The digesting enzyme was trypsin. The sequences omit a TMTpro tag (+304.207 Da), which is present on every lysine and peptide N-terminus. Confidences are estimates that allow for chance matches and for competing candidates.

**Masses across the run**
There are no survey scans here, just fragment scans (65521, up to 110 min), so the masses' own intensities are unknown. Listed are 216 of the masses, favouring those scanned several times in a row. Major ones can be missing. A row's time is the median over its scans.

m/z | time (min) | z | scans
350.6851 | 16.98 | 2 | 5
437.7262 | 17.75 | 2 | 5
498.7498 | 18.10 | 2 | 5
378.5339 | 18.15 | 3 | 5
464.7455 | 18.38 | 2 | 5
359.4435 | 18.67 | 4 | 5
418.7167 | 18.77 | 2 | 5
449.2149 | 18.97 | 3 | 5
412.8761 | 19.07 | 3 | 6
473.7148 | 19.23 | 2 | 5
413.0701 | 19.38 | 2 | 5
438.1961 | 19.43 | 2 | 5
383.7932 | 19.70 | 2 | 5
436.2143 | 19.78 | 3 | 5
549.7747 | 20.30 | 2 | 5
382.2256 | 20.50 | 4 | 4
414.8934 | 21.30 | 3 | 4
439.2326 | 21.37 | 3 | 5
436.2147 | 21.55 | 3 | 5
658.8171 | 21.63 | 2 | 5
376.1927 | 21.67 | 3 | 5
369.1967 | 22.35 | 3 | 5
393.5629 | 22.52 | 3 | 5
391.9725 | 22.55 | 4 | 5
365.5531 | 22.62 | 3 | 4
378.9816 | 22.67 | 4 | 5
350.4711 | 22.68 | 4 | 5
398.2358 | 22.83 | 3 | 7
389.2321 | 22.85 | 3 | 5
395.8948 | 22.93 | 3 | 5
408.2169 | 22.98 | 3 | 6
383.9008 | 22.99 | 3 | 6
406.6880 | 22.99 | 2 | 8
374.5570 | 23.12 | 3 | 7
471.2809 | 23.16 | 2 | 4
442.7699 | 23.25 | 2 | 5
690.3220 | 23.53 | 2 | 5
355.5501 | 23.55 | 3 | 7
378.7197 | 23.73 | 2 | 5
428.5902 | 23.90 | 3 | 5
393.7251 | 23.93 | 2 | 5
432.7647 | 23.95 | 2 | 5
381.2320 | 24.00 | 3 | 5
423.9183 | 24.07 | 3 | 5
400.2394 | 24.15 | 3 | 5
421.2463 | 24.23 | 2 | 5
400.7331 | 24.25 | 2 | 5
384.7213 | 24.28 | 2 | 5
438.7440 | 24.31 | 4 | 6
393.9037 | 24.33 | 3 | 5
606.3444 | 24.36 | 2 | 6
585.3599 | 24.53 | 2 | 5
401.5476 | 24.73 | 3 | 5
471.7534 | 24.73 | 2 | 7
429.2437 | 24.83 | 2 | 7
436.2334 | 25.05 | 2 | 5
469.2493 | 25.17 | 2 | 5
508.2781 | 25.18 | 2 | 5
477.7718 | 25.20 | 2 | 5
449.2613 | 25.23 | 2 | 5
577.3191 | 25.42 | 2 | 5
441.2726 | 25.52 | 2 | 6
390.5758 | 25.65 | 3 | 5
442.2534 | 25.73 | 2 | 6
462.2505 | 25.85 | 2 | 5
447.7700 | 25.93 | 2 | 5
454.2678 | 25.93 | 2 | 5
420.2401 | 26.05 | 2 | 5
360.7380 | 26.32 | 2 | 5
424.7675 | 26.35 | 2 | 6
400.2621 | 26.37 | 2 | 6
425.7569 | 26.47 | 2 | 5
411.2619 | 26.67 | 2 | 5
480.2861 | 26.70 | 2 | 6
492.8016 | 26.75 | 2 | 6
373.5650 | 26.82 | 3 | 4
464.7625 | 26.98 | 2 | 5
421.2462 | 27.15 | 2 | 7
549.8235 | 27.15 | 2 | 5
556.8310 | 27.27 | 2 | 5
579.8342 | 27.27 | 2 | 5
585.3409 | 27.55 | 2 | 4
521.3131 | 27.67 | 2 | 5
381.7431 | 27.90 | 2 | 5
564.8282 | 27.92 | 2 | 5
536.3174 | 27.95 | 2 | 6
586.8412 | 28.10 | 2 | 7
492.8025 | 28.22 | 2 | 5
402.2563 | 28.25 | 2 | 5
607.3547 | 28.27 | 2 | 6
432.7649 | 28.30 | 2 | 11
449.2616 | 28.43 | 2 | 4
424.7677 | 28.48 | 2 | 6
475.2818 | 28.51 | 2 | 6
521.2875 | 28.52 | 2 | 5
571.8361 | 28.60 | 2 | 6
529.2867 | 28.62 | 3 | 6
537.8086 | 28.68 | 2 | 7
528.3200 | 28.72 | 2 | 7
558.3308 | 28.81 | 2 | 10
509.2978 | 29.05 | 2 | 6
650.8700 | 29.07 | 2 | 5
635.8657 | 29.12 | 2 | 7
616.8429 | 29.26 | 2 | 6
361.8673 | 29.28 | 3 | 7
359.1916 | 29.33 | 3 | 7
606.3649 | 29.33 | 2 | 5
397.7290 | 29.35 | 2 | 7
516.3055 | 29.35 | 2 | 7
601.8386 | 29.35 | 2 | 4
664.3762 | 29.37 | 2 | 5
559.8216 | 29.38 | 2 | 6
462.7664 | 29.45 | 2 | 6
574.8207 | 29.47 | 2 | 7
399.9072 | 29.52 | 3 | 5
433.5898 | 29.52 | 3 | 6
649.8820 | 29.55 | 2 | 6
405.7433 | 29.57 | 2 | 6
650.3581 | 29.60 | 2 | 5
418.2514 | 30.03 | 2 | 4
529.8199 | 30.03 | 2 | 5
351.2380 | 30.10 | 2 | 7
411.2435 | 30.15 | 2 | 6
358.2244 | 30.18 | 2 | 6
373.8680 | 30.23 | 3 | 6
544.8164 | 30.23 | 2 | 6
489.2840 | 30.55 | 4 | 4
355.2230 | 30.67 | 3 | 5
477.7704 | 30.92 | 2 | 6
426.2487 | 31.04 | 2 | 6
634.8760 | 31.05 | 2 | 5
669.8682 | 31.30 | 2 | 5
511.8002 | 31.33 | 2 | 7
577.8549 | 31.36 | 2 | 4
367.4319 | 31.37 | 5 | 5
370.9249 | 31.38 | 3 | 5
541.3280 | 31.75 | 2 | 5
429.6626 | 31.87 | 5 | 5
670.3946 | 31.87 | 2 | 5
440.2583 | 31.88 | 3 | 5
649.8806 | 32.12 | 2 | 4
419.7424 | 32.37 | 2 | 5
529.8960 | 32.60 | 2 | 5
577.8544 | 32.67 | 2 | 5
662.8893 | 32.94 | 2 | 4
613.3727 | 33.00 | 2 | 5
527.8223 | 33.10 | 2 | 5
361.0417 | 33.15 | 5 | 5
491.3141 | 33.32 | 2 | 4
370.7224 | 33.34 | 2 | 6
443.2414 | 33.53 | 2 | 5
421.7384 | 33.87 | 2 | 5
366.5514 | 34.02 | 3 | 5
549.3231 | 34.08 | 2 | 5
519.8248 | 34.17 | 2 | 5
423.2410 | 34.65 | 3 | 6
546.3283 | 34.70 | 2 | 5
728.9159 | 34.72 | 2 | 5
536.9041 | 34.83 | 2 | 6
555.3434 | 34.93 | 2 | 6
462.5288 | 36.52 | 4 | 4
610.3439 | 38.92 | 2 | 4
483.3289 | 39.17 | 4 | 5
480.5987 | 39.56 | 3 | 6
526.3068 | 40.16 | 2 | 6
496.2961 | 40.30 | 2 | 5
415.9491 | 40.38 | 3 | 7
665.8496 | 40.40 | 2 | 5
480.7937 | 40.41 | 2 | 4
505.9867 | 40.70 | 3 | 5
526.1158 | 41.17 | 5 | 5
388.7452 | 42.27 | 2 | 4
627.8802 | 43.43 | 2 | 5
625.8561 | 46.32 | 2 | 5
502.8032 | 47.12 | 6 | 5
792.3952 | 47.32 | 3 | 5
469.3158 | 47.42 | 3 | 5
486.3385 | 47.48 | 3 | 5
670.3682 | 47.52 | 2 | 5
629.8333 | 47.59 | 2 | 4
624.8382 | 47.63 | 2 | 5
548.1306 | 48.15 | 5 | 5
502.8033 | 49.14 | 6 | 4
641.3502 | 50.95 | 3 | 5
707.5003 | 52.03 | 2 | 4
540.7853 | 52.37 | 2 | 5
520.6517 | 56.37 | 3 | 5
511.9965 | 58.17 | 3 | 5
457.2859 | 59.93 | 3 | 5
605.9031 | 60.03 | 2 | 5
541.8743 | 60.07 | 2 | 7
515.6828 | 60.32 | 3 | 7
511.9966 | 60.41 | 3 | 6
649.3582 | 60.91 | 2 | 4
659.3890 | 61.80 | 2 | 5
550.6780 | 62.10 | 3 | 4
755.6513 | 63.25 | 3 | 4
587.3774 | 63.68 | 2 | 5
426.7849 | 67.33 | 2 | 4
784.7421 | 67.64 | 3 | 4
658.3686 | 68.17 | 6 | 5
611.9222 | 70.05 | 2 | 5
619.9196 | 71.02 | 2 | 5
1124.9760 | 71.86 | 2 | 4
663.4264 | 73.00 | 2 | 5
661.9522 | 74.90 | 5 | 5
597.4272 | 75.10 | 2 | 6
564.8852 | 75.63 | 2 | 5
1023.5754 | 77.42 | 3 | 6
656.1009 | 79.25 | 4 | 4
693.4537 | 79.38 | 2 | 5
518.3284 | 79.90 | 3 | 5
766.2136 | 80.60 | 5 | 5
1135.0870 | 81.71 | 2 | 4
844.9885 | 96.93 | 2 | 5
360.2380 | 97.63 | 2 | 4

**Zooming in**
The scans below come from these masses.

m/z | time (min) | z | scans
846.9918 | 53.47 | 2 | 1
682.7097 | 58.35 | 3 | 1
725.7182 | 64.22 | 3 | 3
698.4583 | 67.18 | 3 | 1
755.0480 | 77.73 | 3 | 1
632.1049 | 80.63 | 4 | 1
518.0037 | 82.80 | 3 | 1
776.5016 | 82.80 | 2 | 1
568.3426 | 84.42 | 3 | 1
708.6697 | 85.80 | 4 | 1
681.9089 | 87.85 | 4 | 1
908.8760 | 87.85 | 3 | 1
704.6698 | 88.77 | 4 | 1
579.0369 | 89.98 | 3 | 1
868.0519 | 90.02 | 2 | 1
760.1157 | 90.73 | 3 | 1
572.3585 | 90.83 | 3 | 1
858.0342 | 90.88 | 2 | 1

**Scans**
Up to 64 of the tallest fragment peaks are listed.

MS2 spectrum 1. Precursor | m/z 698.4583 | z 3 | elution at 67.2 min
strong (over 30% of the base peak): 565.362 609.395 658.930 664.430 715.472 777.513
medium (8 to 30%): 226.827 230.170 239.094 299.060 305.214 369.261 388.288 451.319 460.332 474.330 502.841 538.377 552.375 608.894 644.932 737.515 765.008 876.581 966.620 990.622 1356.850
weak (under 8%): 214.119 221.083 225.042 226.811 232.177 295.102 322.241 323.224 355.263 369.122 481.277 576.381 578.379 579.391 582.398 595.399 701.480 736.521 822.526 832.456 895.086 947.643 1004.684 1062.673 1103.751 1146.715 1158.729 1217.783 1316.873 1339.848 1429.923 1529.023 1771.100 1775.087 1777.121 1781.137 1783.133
Match: KPIGVNVIVNK (firm, 99%)
Explained peaks: {"214.119": "internal VN", "305.214": "whole tag", "369.261": "b1 2+", "451.319": "y1", "474.330": "b3 2+", "481.277": "internal PIGVN", "502.841": "b4 2+", "552.375": "b5 2+", "565.362": "y2", "609.395": "b6 2+", "658.930": "b7 2+", "664.430": "y3", "715.472": "b8 2+", "737.515": "b1", "765.008": "b9 2+", "777.513": "y4", "876.581": "y5", "947.643": "b3", "990.622": "y6", "1103.751": "b5", "1146.715": "y8", "1217.783": "b6", "1356.850": "y10", "1429.923": "b8"}

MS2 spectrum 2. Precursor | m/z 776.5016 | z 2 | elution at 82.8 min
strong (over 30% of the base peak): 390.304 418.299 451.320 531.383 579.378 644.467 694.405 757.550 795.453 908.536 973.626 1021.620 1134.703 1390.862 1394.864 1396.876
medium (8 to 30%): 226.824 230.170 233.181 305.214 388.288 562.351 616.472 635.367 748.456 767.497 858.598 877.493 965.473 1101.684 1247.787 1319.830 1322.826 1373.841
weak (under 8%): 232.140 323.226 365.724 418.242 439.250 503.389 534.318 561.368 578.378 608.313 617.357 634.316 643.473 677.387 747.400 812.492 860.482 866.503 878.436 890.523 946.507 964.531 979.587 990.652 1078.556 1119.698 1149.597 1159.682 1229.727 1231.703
Match: LLLLTDQK (firm, 99%)
Explained peaks: {"305.214": "whole tag", "390.304": "a1", "418.299": "b1", "451.320": "y1", "503.389": "a2", "531.383": "b2", "561.368": "y2-H2O", "562.351": "y2-NH3", "579.378": "y2", "616.472": "a3", "644.467": "b3", "694.405": "y3", "757.550": "b4", "767.497": "prec-H2O 2+", "795.453": "y4", "858.598": "b5", "890.523": "y5-H2O", "908.536": "y5", "973.626": "b6", "1021.620": "y6", "1101.684": "b7", "1134.703": "y7"}
Probably mixed in: ASATIESLTALSGNVGVNYR [z=3] - b3 534.318, y5 608.313, b4 635.367, b5 748.456, b6 877.493, b7 964.531, y9 965.473, y11 1149.597

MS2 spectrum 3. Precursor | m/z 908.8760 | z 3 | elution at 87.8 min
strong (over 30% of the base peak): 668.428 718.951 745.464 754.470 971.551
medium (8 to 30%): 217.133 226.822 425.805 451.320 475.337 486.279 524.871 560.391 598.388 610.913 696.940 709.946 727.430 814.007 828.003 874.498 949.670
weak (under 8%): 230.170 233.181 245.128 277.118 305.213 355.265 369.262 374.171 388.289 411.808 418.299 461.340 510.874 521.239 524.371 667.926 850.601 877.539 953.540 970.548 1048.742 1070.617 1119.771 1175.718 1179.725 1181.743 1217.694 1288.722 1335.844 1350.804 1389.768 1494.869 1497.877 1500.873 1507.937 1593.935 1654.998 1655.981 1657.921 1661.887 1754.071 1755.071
Match: KLVVATDTAFVPFEFK (firm, 99%)
Explained peaks: {"217.133": "internal PF-CO", "245.128": "internal PF", "277.118": "internal FE", "305.213": "whole tag", "369.262": "b1 2+", "374.171": "internal PFE", "425.805": "b2 2+", "451.320": "y1", "475.337": "b3 2+", "486.279": "y5 2+", "521.239": "internal PFEF", "524.871": "b4 2+", "560.391": "b5 2+", "598.388": "y2", "610.913": "b6 2+", "668.428": "b7 2+", "709.946": "b8-H2O 2+", "718.951": "b8 2+", "727.430": "y3", "745.464": "b9-H2O 2+", "754.470": "b9 2+", "828.003": "b10 2+", "850.601": "b2", "874.498": "y4", "877.539": "b11 2+", "949.670": "b3", "953.540": "y5-H2O", "971.551": "y5", "1048.742": "b4", "1070.617": "y6", "1119.771": "b5", "1217.694": "y7", "1288.722": "y8", "1335.844": "b7", "1389.768": "y9", "1507.937": "b9", "1654.998": "b10", "1754.071": "b11", "1755.071": "b11 isotope"}

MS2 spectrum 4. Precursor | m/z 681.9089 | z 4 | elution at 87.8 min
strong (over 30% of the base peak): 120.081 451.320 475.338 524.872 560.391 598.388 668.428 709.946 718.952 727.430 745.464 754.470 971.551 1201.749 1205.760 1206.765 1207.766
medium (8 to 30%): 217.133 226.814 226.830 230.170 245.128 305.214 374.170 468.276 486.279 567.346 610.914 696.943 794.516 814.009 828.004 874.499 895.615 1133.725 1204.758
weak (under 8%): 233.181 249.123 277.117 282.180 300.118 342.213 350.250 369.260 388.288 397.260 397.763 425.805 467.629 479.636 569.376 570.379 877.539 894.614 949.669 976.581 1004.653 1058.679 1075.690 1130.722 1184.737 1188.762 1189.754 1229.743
The same neutral mass as scan 3, at another charge and at about the same time. The peaks in common include scan 3's b10 2+, b11 2+, y1, y2, y3, y4, y5 and y5 2+.
Match: KLVVATDTAFVPFEFK (firm, 99%)
Explained peaks: {"120.081": "immonium F", "217.133": "internal PF-CO", "245.128": "internal PF", "249.123": "internal FE-CO", "277.117": "internal FE", "305.214": "whole tag", "369.260": "b1 2+", "374.170": "internal PFE", "425.805": "b2 2+", "451.320": "y1", "475.338": "b3 2+", "486.279": "y5 2+", "524.872": "b4 2+", "560.391": "b5 2+", "598.388": "y2", "610.914": "b6 2+", "668.428": "b7 2+", "709.946": "b8-H2O 2+", "718.952": "b8 2+", "727.430": "y3", "745.464": "b9-H2O 2+", "754.470": "b9 2+", "828.004": "b10 2+", "874.499": "y4", "877.539": "b11 2+", "949.669": "b3", "971.551": "y5"}

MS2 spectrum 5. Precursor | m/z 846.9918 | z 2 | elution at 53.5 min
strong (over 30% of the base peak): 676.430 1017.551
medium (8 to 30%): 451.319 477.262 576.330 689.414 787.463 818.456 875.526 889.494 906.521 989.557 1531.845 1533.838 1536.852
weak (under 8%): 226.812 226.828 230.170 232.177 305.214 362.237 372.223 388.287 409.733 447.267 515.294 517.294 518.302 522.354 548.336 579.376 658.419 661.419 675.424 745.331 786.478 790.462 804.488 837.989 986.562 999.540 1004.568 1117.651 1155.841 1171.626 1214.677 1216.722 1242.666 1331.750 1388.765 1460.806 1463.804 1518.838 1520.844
Match: GDVLEAQPGAK (good, 90%)
Explained peaks: {"305.214": "whole tag", "362.237": "b1", "451.319": "y1", "477.262": "b2", "522.354": "y2", "548.336": "a3", "576.330": "b3", "579.376": "y3", "658.419": "y4-H2O", "661.419": "a4", "676.430": "y4", "689.414": "b4", "787.463": "y5-NH3", "790.462": "a5", "804.488": "y5", "818.456": "b5", "837.989": "prec-H2O 2+", "875.526": "y6", "889.494": "b6", "986.562": "y7-H2O", "989.557": "a7", "999.540": "b7-H2O", "1004.568": "y7", "1017.551": "b7", "1117.651": "y8", "1171.626": "b9", "1216.722": "y9", "1242.666": "b10", "1331.750": "y10"}

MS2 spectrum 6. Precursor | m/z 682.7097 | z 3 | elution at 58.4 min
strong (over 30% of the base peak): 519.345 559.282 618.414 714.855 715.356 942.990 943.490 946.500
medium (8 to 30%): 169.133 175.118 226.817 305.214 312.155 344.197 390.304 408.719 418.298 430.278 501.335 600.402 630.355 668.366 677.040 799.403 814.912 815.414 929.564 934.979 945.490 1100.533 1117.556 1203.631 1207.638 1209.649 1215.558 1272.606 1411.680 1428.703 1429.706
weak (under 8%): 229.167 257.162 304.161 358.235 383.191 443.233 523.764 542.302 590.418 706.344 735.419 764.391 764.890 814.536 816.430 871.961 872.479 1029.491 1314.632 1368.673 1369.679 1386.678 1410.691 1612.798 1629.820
Match: ITVPVDATEEQVRER (firm, 99%)
Explained peaks: {"175.118": "y1", "304.161": "y2", "305.214": "whole tag", "312.155": "internal PVD", "344.197": "y5 2+", "383.191": "internal PVDA", "390.304": "a1", "408.719": "y6 2+", "418.298": "b1", "443.233": "y3-NH3", "501.335": "b2-H2O", "519.345": "b2", "523.764": "y8 2+", "542.302": "y4-NH3", "559.282": "y9 2+", "590.418": "a3", "600.402": "b3-H2O", "618.414": "b3", "677.040": "prec-NH3 3+", "706.344": "y12-NH3 2+", "714.855": "y12 2+", "715.356": "y12 2+ isotope", "764.391": "y13 2+", "764.890": "y13 2+ isotope", "799.403": "y6-NH3", "814.536": "b5", "814.912": "y14 2+", "815.414": "y14 2+ isotope", "816.430": "y6", "929.564": "b6", "1029.491": "y8-NH3", "1100.533": "y9-NH3", "1117.556": "y9", "1215.558": "y10-NH3", "1314.632": "y11-NH3", "1410.691": "y12-H2O", "1411.680": "y12-NH3", "1428.703": "y12", "1429.706": "y12 isotope"}

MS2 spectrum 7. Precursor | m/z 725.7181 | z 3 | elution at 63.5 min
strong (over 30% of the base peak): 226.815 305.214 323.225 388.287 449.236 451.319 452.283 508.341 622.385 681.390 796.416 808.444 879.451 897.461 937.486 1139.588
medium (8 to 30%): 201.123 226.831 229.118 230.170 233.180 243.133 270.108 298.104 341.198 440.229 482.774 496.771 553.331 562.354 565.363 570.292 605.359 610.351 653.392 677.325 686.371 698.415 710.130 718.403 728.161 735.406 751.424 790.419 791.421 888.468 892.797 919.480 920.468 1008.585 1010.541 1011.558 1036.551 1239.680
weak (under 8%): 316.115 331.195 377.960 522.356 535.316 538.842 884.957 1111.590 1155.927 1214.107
Match: FTGAN[Deamidated]TLEVEGENGK (firm, 99%)
Explained peaks: {"201.123": "internal EV-CO", "229.118": "internal EV", "243.133": "internal LE", "298.104": "internal EGE-H2O", "305.214": "whole tag", "316.115": "internal EGE", "451.319": "y1", "452.283": "b1", "508.341": "y2", "535.316": "b2-H2O", "553.331": "b2", "605.359": "y3-NH3", "610.351": "b3", "622.385": "y3", "653.392": "a4", "681.390": "b4", "751.424": "y4", "791.421": "y5-NH3", "796.416": "b5", "808.444": "y5", "879.451": "b6-H2O", "897.461": "b6", "919.480": "y6-H2O", "920.468": "y6-NH3", "937.486": "y6", "1010.541": "b7", "1036.551": "y7", "1111.590": "a8", "1139.588": "b8"}

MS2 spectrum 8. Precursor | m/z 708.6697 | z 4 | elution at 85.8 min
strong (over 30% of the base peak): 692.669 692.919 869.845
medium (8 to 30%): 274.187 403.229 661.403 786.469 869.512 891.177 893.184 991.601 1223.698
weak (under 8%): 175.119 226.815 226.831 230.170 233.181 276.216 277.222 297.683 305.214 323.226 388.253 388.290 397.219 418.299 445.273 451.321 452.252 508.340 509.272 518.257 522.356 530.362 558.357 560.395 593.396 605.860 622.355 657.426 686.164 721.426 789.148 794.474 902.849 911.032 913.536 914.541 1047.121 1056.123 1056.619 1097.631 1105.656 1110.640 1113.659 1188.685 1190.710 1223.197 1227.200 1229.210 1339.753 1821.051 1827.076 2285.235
Match: M[Oxidation]GLVEPLKELFKDEVR (firm, 99%)
Explained peaks: {"175.119": "y1", "274.187": "y2", "305.214": "whole tag", "403.229": "y3", "445.273": "b2-CH4SO", "452.252": "b1", "509.272": "b2", "518.257": "y4", "558.357": "b3-CH4SO", "605.860": "y7 2+", "622.355": "b3", "657.426": "b4-CH4SO", "661.403": "y11 3+", "692.669": "prec-CH4SO 4+", "692.919": "prec-CH4SO 4+ isotope", "721.426": "b4", "786.469": "b5-CH4SO", "991.601": "y11 2+", "1047.121": "y12-H2O 2+", "1056.123": "y12 2+", "1056.619": "y12 2+ isotope", "1097.631": "y6", "1105.656": "y13 2+", "1190.710": "y15 2+", "1339.753": "y8"}

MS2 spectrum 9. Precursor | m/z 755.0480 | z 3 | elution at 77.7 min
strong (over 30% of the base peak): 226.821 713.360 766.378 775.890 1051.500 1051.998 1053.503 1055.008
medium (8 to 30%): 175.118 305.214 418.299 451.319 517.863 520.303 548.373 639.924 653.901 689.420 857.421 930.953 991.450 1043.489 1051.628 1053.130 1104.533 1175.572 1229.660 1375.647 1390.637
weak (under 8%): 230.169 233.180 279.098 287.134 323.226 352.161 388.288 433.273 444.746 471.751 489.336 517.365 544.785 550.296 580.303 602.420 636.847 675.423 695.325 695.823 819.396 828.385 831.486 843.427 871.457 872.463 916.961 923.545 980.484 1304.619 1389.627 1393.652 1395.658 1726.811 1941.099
Match: GASPDRAEALYDYFVER (firm, 99%)
Explained peaks: {"175.118": "y1", "287.134": "y2-NH3", "305.214": "whole tag", "433.273": "b2", "444.746": "b6 2+", "471.751": "b7-NH3 2+", "520.303": "b3", "544.785": "b8 2+", "550.296": "y4", "580.303": "b9 2+", "636.847": "b10 2+", "713.360": "y5", "766.378": "y12 2+", "775.890": "b12 2+", "828.385": "y6", "857.421": "b13 2+", "871.457": "b6-NH3", "930.953": "b14 2+", "980.484": "b15 2+", "991.450": "y7", "1104.533": "y8", "1175.572": "y9", "1304.619": "y10", "1375.647": "y11", "1726.811": "y14-NH3"}

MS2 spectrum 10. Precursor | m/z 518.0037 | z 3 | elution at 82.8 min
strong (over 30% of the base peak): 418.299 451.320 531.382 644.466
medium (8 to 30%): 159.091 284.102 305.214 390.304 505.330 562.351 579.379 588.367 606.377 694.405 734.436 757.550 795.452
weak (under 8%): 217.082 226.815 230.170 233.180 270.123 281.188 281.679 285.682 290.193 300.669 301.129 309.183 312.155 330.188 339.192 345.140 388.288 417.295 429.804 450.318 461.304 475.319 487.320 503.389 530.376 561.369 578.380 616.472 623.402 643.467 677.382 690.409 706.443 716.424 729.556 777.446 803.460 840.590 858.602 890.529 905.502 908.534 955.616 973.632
The same neutral mass as scan 2, in a different charge state and at about the same time. Recurring here: that scan's b4, b5, b6, y1, y2, y3, y4 and y5.
Match: LLLLTDQK (firm, 99%)
Explained peaks: {"217.082": "internal TD", "281.679": "y2-NH3 2+", "290.193": "y2 2+", "305.214": "whole tag", "339.192": "y3-NH3 2+", "345.140": "internal TDQ", "390.304": "a1", "418.299": "b1", "451.320": "y1", "503.389": "a2", "531.382": "b2", "561.369": "y2-H2O", "562.351": "y2-NH3", "579.379": "y2", "616.472": "a3", "644.466": "b3", "677.382": "y3-NH3", "694.405": "y3", "729.556": "a4", "757.550": "b4", "777.446": "y4-H2O", "795.452": "y4", "840.590": "b5-H2O", "858.602": "b5", "890.529": "y5-H2O", "908.534": "y5", "955.616": "b6-H2O", "973.632": "b6"}

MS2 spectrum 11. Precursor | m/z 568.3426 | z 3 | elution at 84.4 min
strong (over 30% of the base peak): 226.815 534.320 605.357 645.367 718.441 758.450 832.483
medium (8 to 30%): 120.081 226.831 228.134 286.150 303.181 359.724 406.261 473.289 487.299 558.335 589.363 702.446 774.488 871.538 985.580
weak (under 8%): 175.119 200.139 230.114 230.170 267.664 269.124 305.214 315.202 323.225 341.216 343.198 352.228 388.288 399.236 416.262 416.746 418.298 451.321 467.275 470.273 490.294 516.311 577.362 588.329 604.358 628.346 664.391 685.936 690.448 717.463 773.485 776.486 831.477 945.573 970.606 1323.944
Match: TQALNILSAAIQR (firm, 99%)
Explained peaks: {"175.119": "y1", "200.139": "internal LN-CO", "228.134": "internal LN", "230.114": "internal SAA", "286.150": "y2-NH3", "305.214": "whole tag", "341.216": "internal LNI", "343.198": "internal LSAA", "399.236": "y3-NH3", "406.261": "b1", "416.262": "y3", "470.273": "y4-NH3", "487.299": "y4", "516.311": "b2-H2O", "534.320": "b2", "558.335": "y5", "577.362": "a3", "588.329": "b3-NH3", "605.357": "b3", "628.346": "y6-NH3", "645.367": "y6", "690.448": "a4", "718.441": "b4", "758.450": "y7", "832.483": "b5", "871.538": "y8", "945.573": "b6", "985.580": "y9"}

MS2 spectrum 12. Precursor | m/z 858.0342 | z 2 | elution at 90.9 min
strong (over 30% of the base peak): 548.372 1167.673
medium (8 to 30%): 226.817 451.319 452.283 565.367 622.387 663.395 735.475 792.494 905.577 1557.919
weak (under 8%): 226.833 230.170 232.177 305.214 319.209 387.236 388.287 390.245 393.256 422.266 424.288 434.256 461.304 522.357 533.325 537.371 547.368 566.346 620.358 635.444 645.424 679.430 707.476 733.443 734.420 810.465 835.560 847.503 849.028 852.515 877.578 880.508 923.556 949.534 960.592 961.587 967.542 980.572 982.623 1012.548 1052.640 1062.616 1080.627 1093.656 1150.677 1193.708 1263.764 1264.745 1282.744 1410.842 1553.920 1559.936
Match: EVSLFSILAK (good, 90%)
Explained peaks: {"305.214": "whole tag", "434.256": "b1", "451.319": "y1", "522.357": "y2", "533.325": "b2", "620.358": "b3", "635.444": "y3", "733.443": "b4", "835.560": "y5", "849.028": "prec-H2O 2+", "852.515": "a5", "880.508": "b5", "949.534": "b6-H2O", "967.542": "b6", "982.623": "y6", "1062.616": "b7-H2O", "1080.627": "b7", "1193.708": "b8", "1264.745": "b9"}

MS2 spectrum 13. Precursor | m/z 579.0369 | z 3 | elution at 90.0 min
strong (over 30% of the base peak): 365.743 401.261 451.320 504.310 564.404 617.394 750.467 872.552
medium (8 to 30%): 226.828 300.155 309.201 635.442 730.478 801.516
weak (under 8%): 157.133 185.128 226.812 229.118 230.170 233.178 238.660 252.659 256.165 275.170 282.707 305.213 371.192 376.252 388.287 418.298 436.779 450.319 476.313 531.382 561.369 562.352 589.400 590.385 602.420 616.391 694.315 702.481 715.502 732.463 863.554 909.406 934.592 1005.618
Match: AQLLAAIDALK (firm, 99%)
Explained peaks: {"157.133": "internal LA-CO", "185.128": "internal LA", "229.118": "internal ID", "256.165": "internal LAA", "282.707": "y2 2+", "300.155": "internal AID", "305.213": "whole tag", "371.192": "internal AAID", "376.252": "b1", "451.320": "y1", "476.313": "a2", "504.310": "b2", "564.404": "y2", "589.400": "a3", "617.394": "b3", "635.442": "y3", "702.481": "a4", "730.478": "b4", "732.463": "y4-H2O", "750.467": "y4", "801.516": "b5", "863.554": "y5", "872.552": "b6", "934.592": "y6", "1005.618": "y7"}

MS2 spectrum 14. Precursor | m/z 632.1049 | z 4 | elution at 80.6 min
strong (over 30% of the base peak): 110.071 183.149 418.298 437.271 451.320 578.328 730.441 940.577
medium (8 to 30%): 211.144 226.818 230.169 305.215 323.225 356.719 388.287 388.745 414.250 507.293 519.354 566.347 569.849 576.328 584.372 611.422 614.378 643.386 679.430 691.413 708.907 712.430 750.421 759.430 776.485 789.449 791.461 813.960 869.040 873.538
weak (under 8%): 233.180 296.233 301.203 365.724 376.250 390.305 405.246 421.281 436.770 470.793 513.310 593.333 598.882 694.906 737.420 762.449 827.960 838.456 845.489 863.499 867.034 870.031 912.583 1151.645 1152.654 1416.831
Match: AMAIATLNFHPGFHVYK (firm, 99%)
Explained peaks: {"110.071": "immonium H", "305.215": "whole tag", "376.250": "b1", "451.320": "y1", "507.293": "b2", "576.328": "y7 2+", "578.328": "b3", "614.378": "y2", "691.413": "b4", "762.449": "b5", "838.456": "b13 2+", "845.489": "b6-H2O", "863.499": "b6", "1151.645": "y7", "1152.654": "y7 isotope"}

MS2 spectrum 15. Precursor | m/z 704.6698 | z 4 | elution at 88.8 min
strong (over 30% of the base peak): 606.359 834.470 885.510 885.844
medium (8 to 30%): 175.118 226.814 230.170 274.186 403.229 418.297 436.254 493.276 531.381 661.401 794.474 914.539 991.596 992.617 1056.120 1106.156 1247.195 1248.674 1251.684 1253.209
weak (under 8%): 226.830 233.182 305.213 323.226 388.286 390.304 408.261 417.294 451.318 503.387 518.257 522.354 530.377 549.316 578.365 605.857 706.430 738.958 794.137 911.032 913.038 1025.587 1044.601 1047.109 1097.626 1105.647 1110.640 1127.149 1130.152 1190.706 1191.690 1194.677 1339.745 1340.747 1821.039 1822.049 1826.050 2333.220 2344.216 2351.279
Against scan 8, the neutral mass is about 16.00 Da lighter. Shared peaks include scan 8's y6, y7 2+, y8, y11 2+, y11 3+, y12 2+, y13 2+ and y15 2+. Shifted by that mass: that scan's b1 to 436.254, b2 to 493.276, b3 to 606.359.
Match: MGLVEPLKELFKDEVR (firm, 99%)
Explained peaks: {"175.118": "y1", "274.186": "y2", "305.213": "whole tag", "403.229": "y3", "408.261": "a1", "436.254": "b1", "493.276": "b2", "518.257": "y4", "549.316": "y6 2+", "578.365": "a3", "605.857": "y7 2+", "606.359": "b3", "661.401": "y11 3+", "738.958": "b8 2+", "794.137": "y15 3+", "794.474": "b9-H2O 2+", "834.470": "b5", "991.596": "y11 2+", "1044.601": "b7", "1047.109": "y12-H2O 2+", "1056.120": "y12 2+", "1097.626": "y6", "1105.647": "y13 2+", "1106.156": "y13 2+ isotope", "1190.706": "y15 2+", "1339.745": "y8", "1340.747": "y8 isotope"}

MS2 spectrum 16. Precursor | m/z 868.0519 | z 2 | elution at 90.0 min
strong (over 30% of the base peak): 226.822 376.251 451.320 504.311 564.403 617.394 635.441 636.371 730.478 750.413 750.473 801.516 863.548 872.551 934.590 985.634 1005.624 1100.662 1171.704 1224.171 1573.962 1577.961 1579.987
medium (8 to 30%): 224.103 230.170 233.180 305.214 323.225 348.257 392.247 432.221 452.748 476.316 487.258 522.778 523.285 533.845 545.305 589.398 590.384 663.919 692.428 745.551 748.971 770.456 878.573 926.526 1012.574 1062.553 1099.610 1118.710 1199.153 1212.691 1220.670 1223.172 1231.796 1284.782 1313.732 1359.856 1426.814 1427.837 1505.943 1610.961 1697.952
The same neutral mass as scan 13, in a different charge state and at about the same time. Recurring here: that scan's b6, y1, y2, y3, y4, y5, y6 and y7.
Match: AQLLAAIDALK (firm, 99%)
Explained peaks: {"305.214": "whole tag", "348.257": "a1", "376.251": "b1", "451.320": "y1", "476.316": "a2", "504.311": "b2", "564.403": "y2", "589.398": "a3", "617.394": "b3", "635.441": "y3", "730.478": "b4", "750.473": "y4", "801.516": "b5", "863.548": "y5", "872.551": "b6", "934.590": "y6", "985.634": "b7", "1005.624": "y7", "1100.662": "b8", "1118.710": "y8", "1171.704": "b9", "1231.796": "y9", "1284.782": "b10", "1359.856": "y10"}

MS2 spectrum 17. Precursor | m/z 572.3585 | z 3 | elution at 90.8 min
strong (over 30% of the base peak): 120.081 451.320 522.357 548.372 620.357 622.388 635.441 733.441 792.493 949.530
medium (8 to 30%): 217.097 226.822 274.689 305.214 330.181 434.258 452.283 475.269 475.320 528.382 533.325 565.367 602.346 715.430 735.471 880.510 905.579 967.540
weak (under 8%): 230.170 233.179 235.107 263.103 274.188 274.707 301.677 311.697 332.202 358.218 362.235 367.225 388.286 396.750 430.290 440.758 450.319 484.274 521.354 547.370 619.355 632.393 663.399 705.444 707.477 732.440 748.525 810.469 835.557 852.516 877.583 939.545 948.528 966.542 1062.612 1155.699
The same neutral mass as scan 12, at another charge and at about the same time. Recurring here: that scan's b3, b4, b5, b6, y1, y2, y3 and y5.
Match: EVSLFSILAK (firm, 99%)
Explained peaks: {"120.081": "immonium F", "217.097": "internal FS-H2O", "235.107": "internal FS", "305.214": "whole tag", "434.258": "b1", "451.320": "y1", "522.357": "y2", "533.325": "b2", "602.346": "b3-H2O", "620.357": "b3", "635.441": "y3", "705.444": "a4", "715.430": "b4-H2O", "733.441": "b4", "748.525": "y4", "835.557": "y5", "852.516": "a5", "880.510": "b5", "939.545": "a6", "949.530": "b6-H2O", "967.540": "b6", "1062.612": "b7-H2O"}

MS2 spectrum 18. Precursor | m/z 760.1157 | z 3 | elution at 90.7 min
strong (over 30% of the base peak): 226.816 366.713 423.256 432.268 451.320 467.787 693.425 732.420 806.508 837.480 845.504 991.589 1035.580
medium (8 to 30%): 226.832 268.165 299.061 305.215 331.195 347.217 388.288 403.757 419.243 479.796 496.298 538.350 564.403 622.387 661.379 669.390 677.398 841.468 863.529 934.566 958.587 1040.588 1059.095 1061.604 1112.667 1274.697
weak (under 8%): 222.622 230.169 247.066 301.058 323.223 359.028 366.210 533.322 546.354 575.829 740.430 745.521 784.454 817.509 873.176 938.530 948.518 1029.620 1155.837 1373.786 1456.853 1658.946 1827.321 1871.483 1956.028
Match: DIQAILATIPTPAMSK (firm, 99%)
Explained peaks: {"305.215": "whole tag", "419.243": "y5 2+", "451.320": "y1", "533.322": "b2", "538.350": "y2", "661.379": "b3", "669.390": "y3", "732.420": "b4", "740.430": "y4", "817.509": "a5", "837.480": "y5", "845.504": "b5", "938.530": "y6", "958.587": "b6", "1029.620": "b7", "1035.580": "y7", "1112.667": "b8-H2O"}

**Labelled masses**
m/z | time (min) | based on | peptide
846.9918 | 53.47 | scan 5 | GDVLEAQPGAK
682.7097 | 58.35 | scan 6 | ITVPVDATEEQVRER
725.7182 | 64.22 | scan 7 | FTGAN[Deamidated]TLEVEGENGK
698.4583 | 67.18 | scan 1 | KPIGVNVIVNK
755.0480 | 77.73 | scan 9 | GASPDRAEALYDYFVER
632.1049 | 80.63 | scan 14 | AMAIATLNFHPGFHVYK
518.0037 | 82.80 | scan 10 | LLLLTDQK
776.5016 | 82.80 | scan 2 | LLLLTDQK
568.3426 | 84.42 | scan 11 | TQALNILSAAIQR
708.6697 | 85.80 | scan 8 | M[Oxidation]GLVEPLKELFKDEVR
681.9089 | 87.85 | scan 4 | KLVVATDTAFVPFEFK
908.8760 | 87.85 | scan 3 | KLVVATDTAFVPFEFK
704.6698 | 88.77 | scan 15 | MGLVEPLKELFKDEVR
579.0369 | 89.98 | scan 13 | AQLLAAIDALK
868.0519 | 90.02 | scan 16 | AQLLAAIDALK
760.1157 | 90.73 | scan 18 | DIQAILATIPTPAMSK
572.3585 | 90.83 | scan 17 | EVSLFSILAK
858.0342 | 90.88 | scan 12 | EVSLFSILAK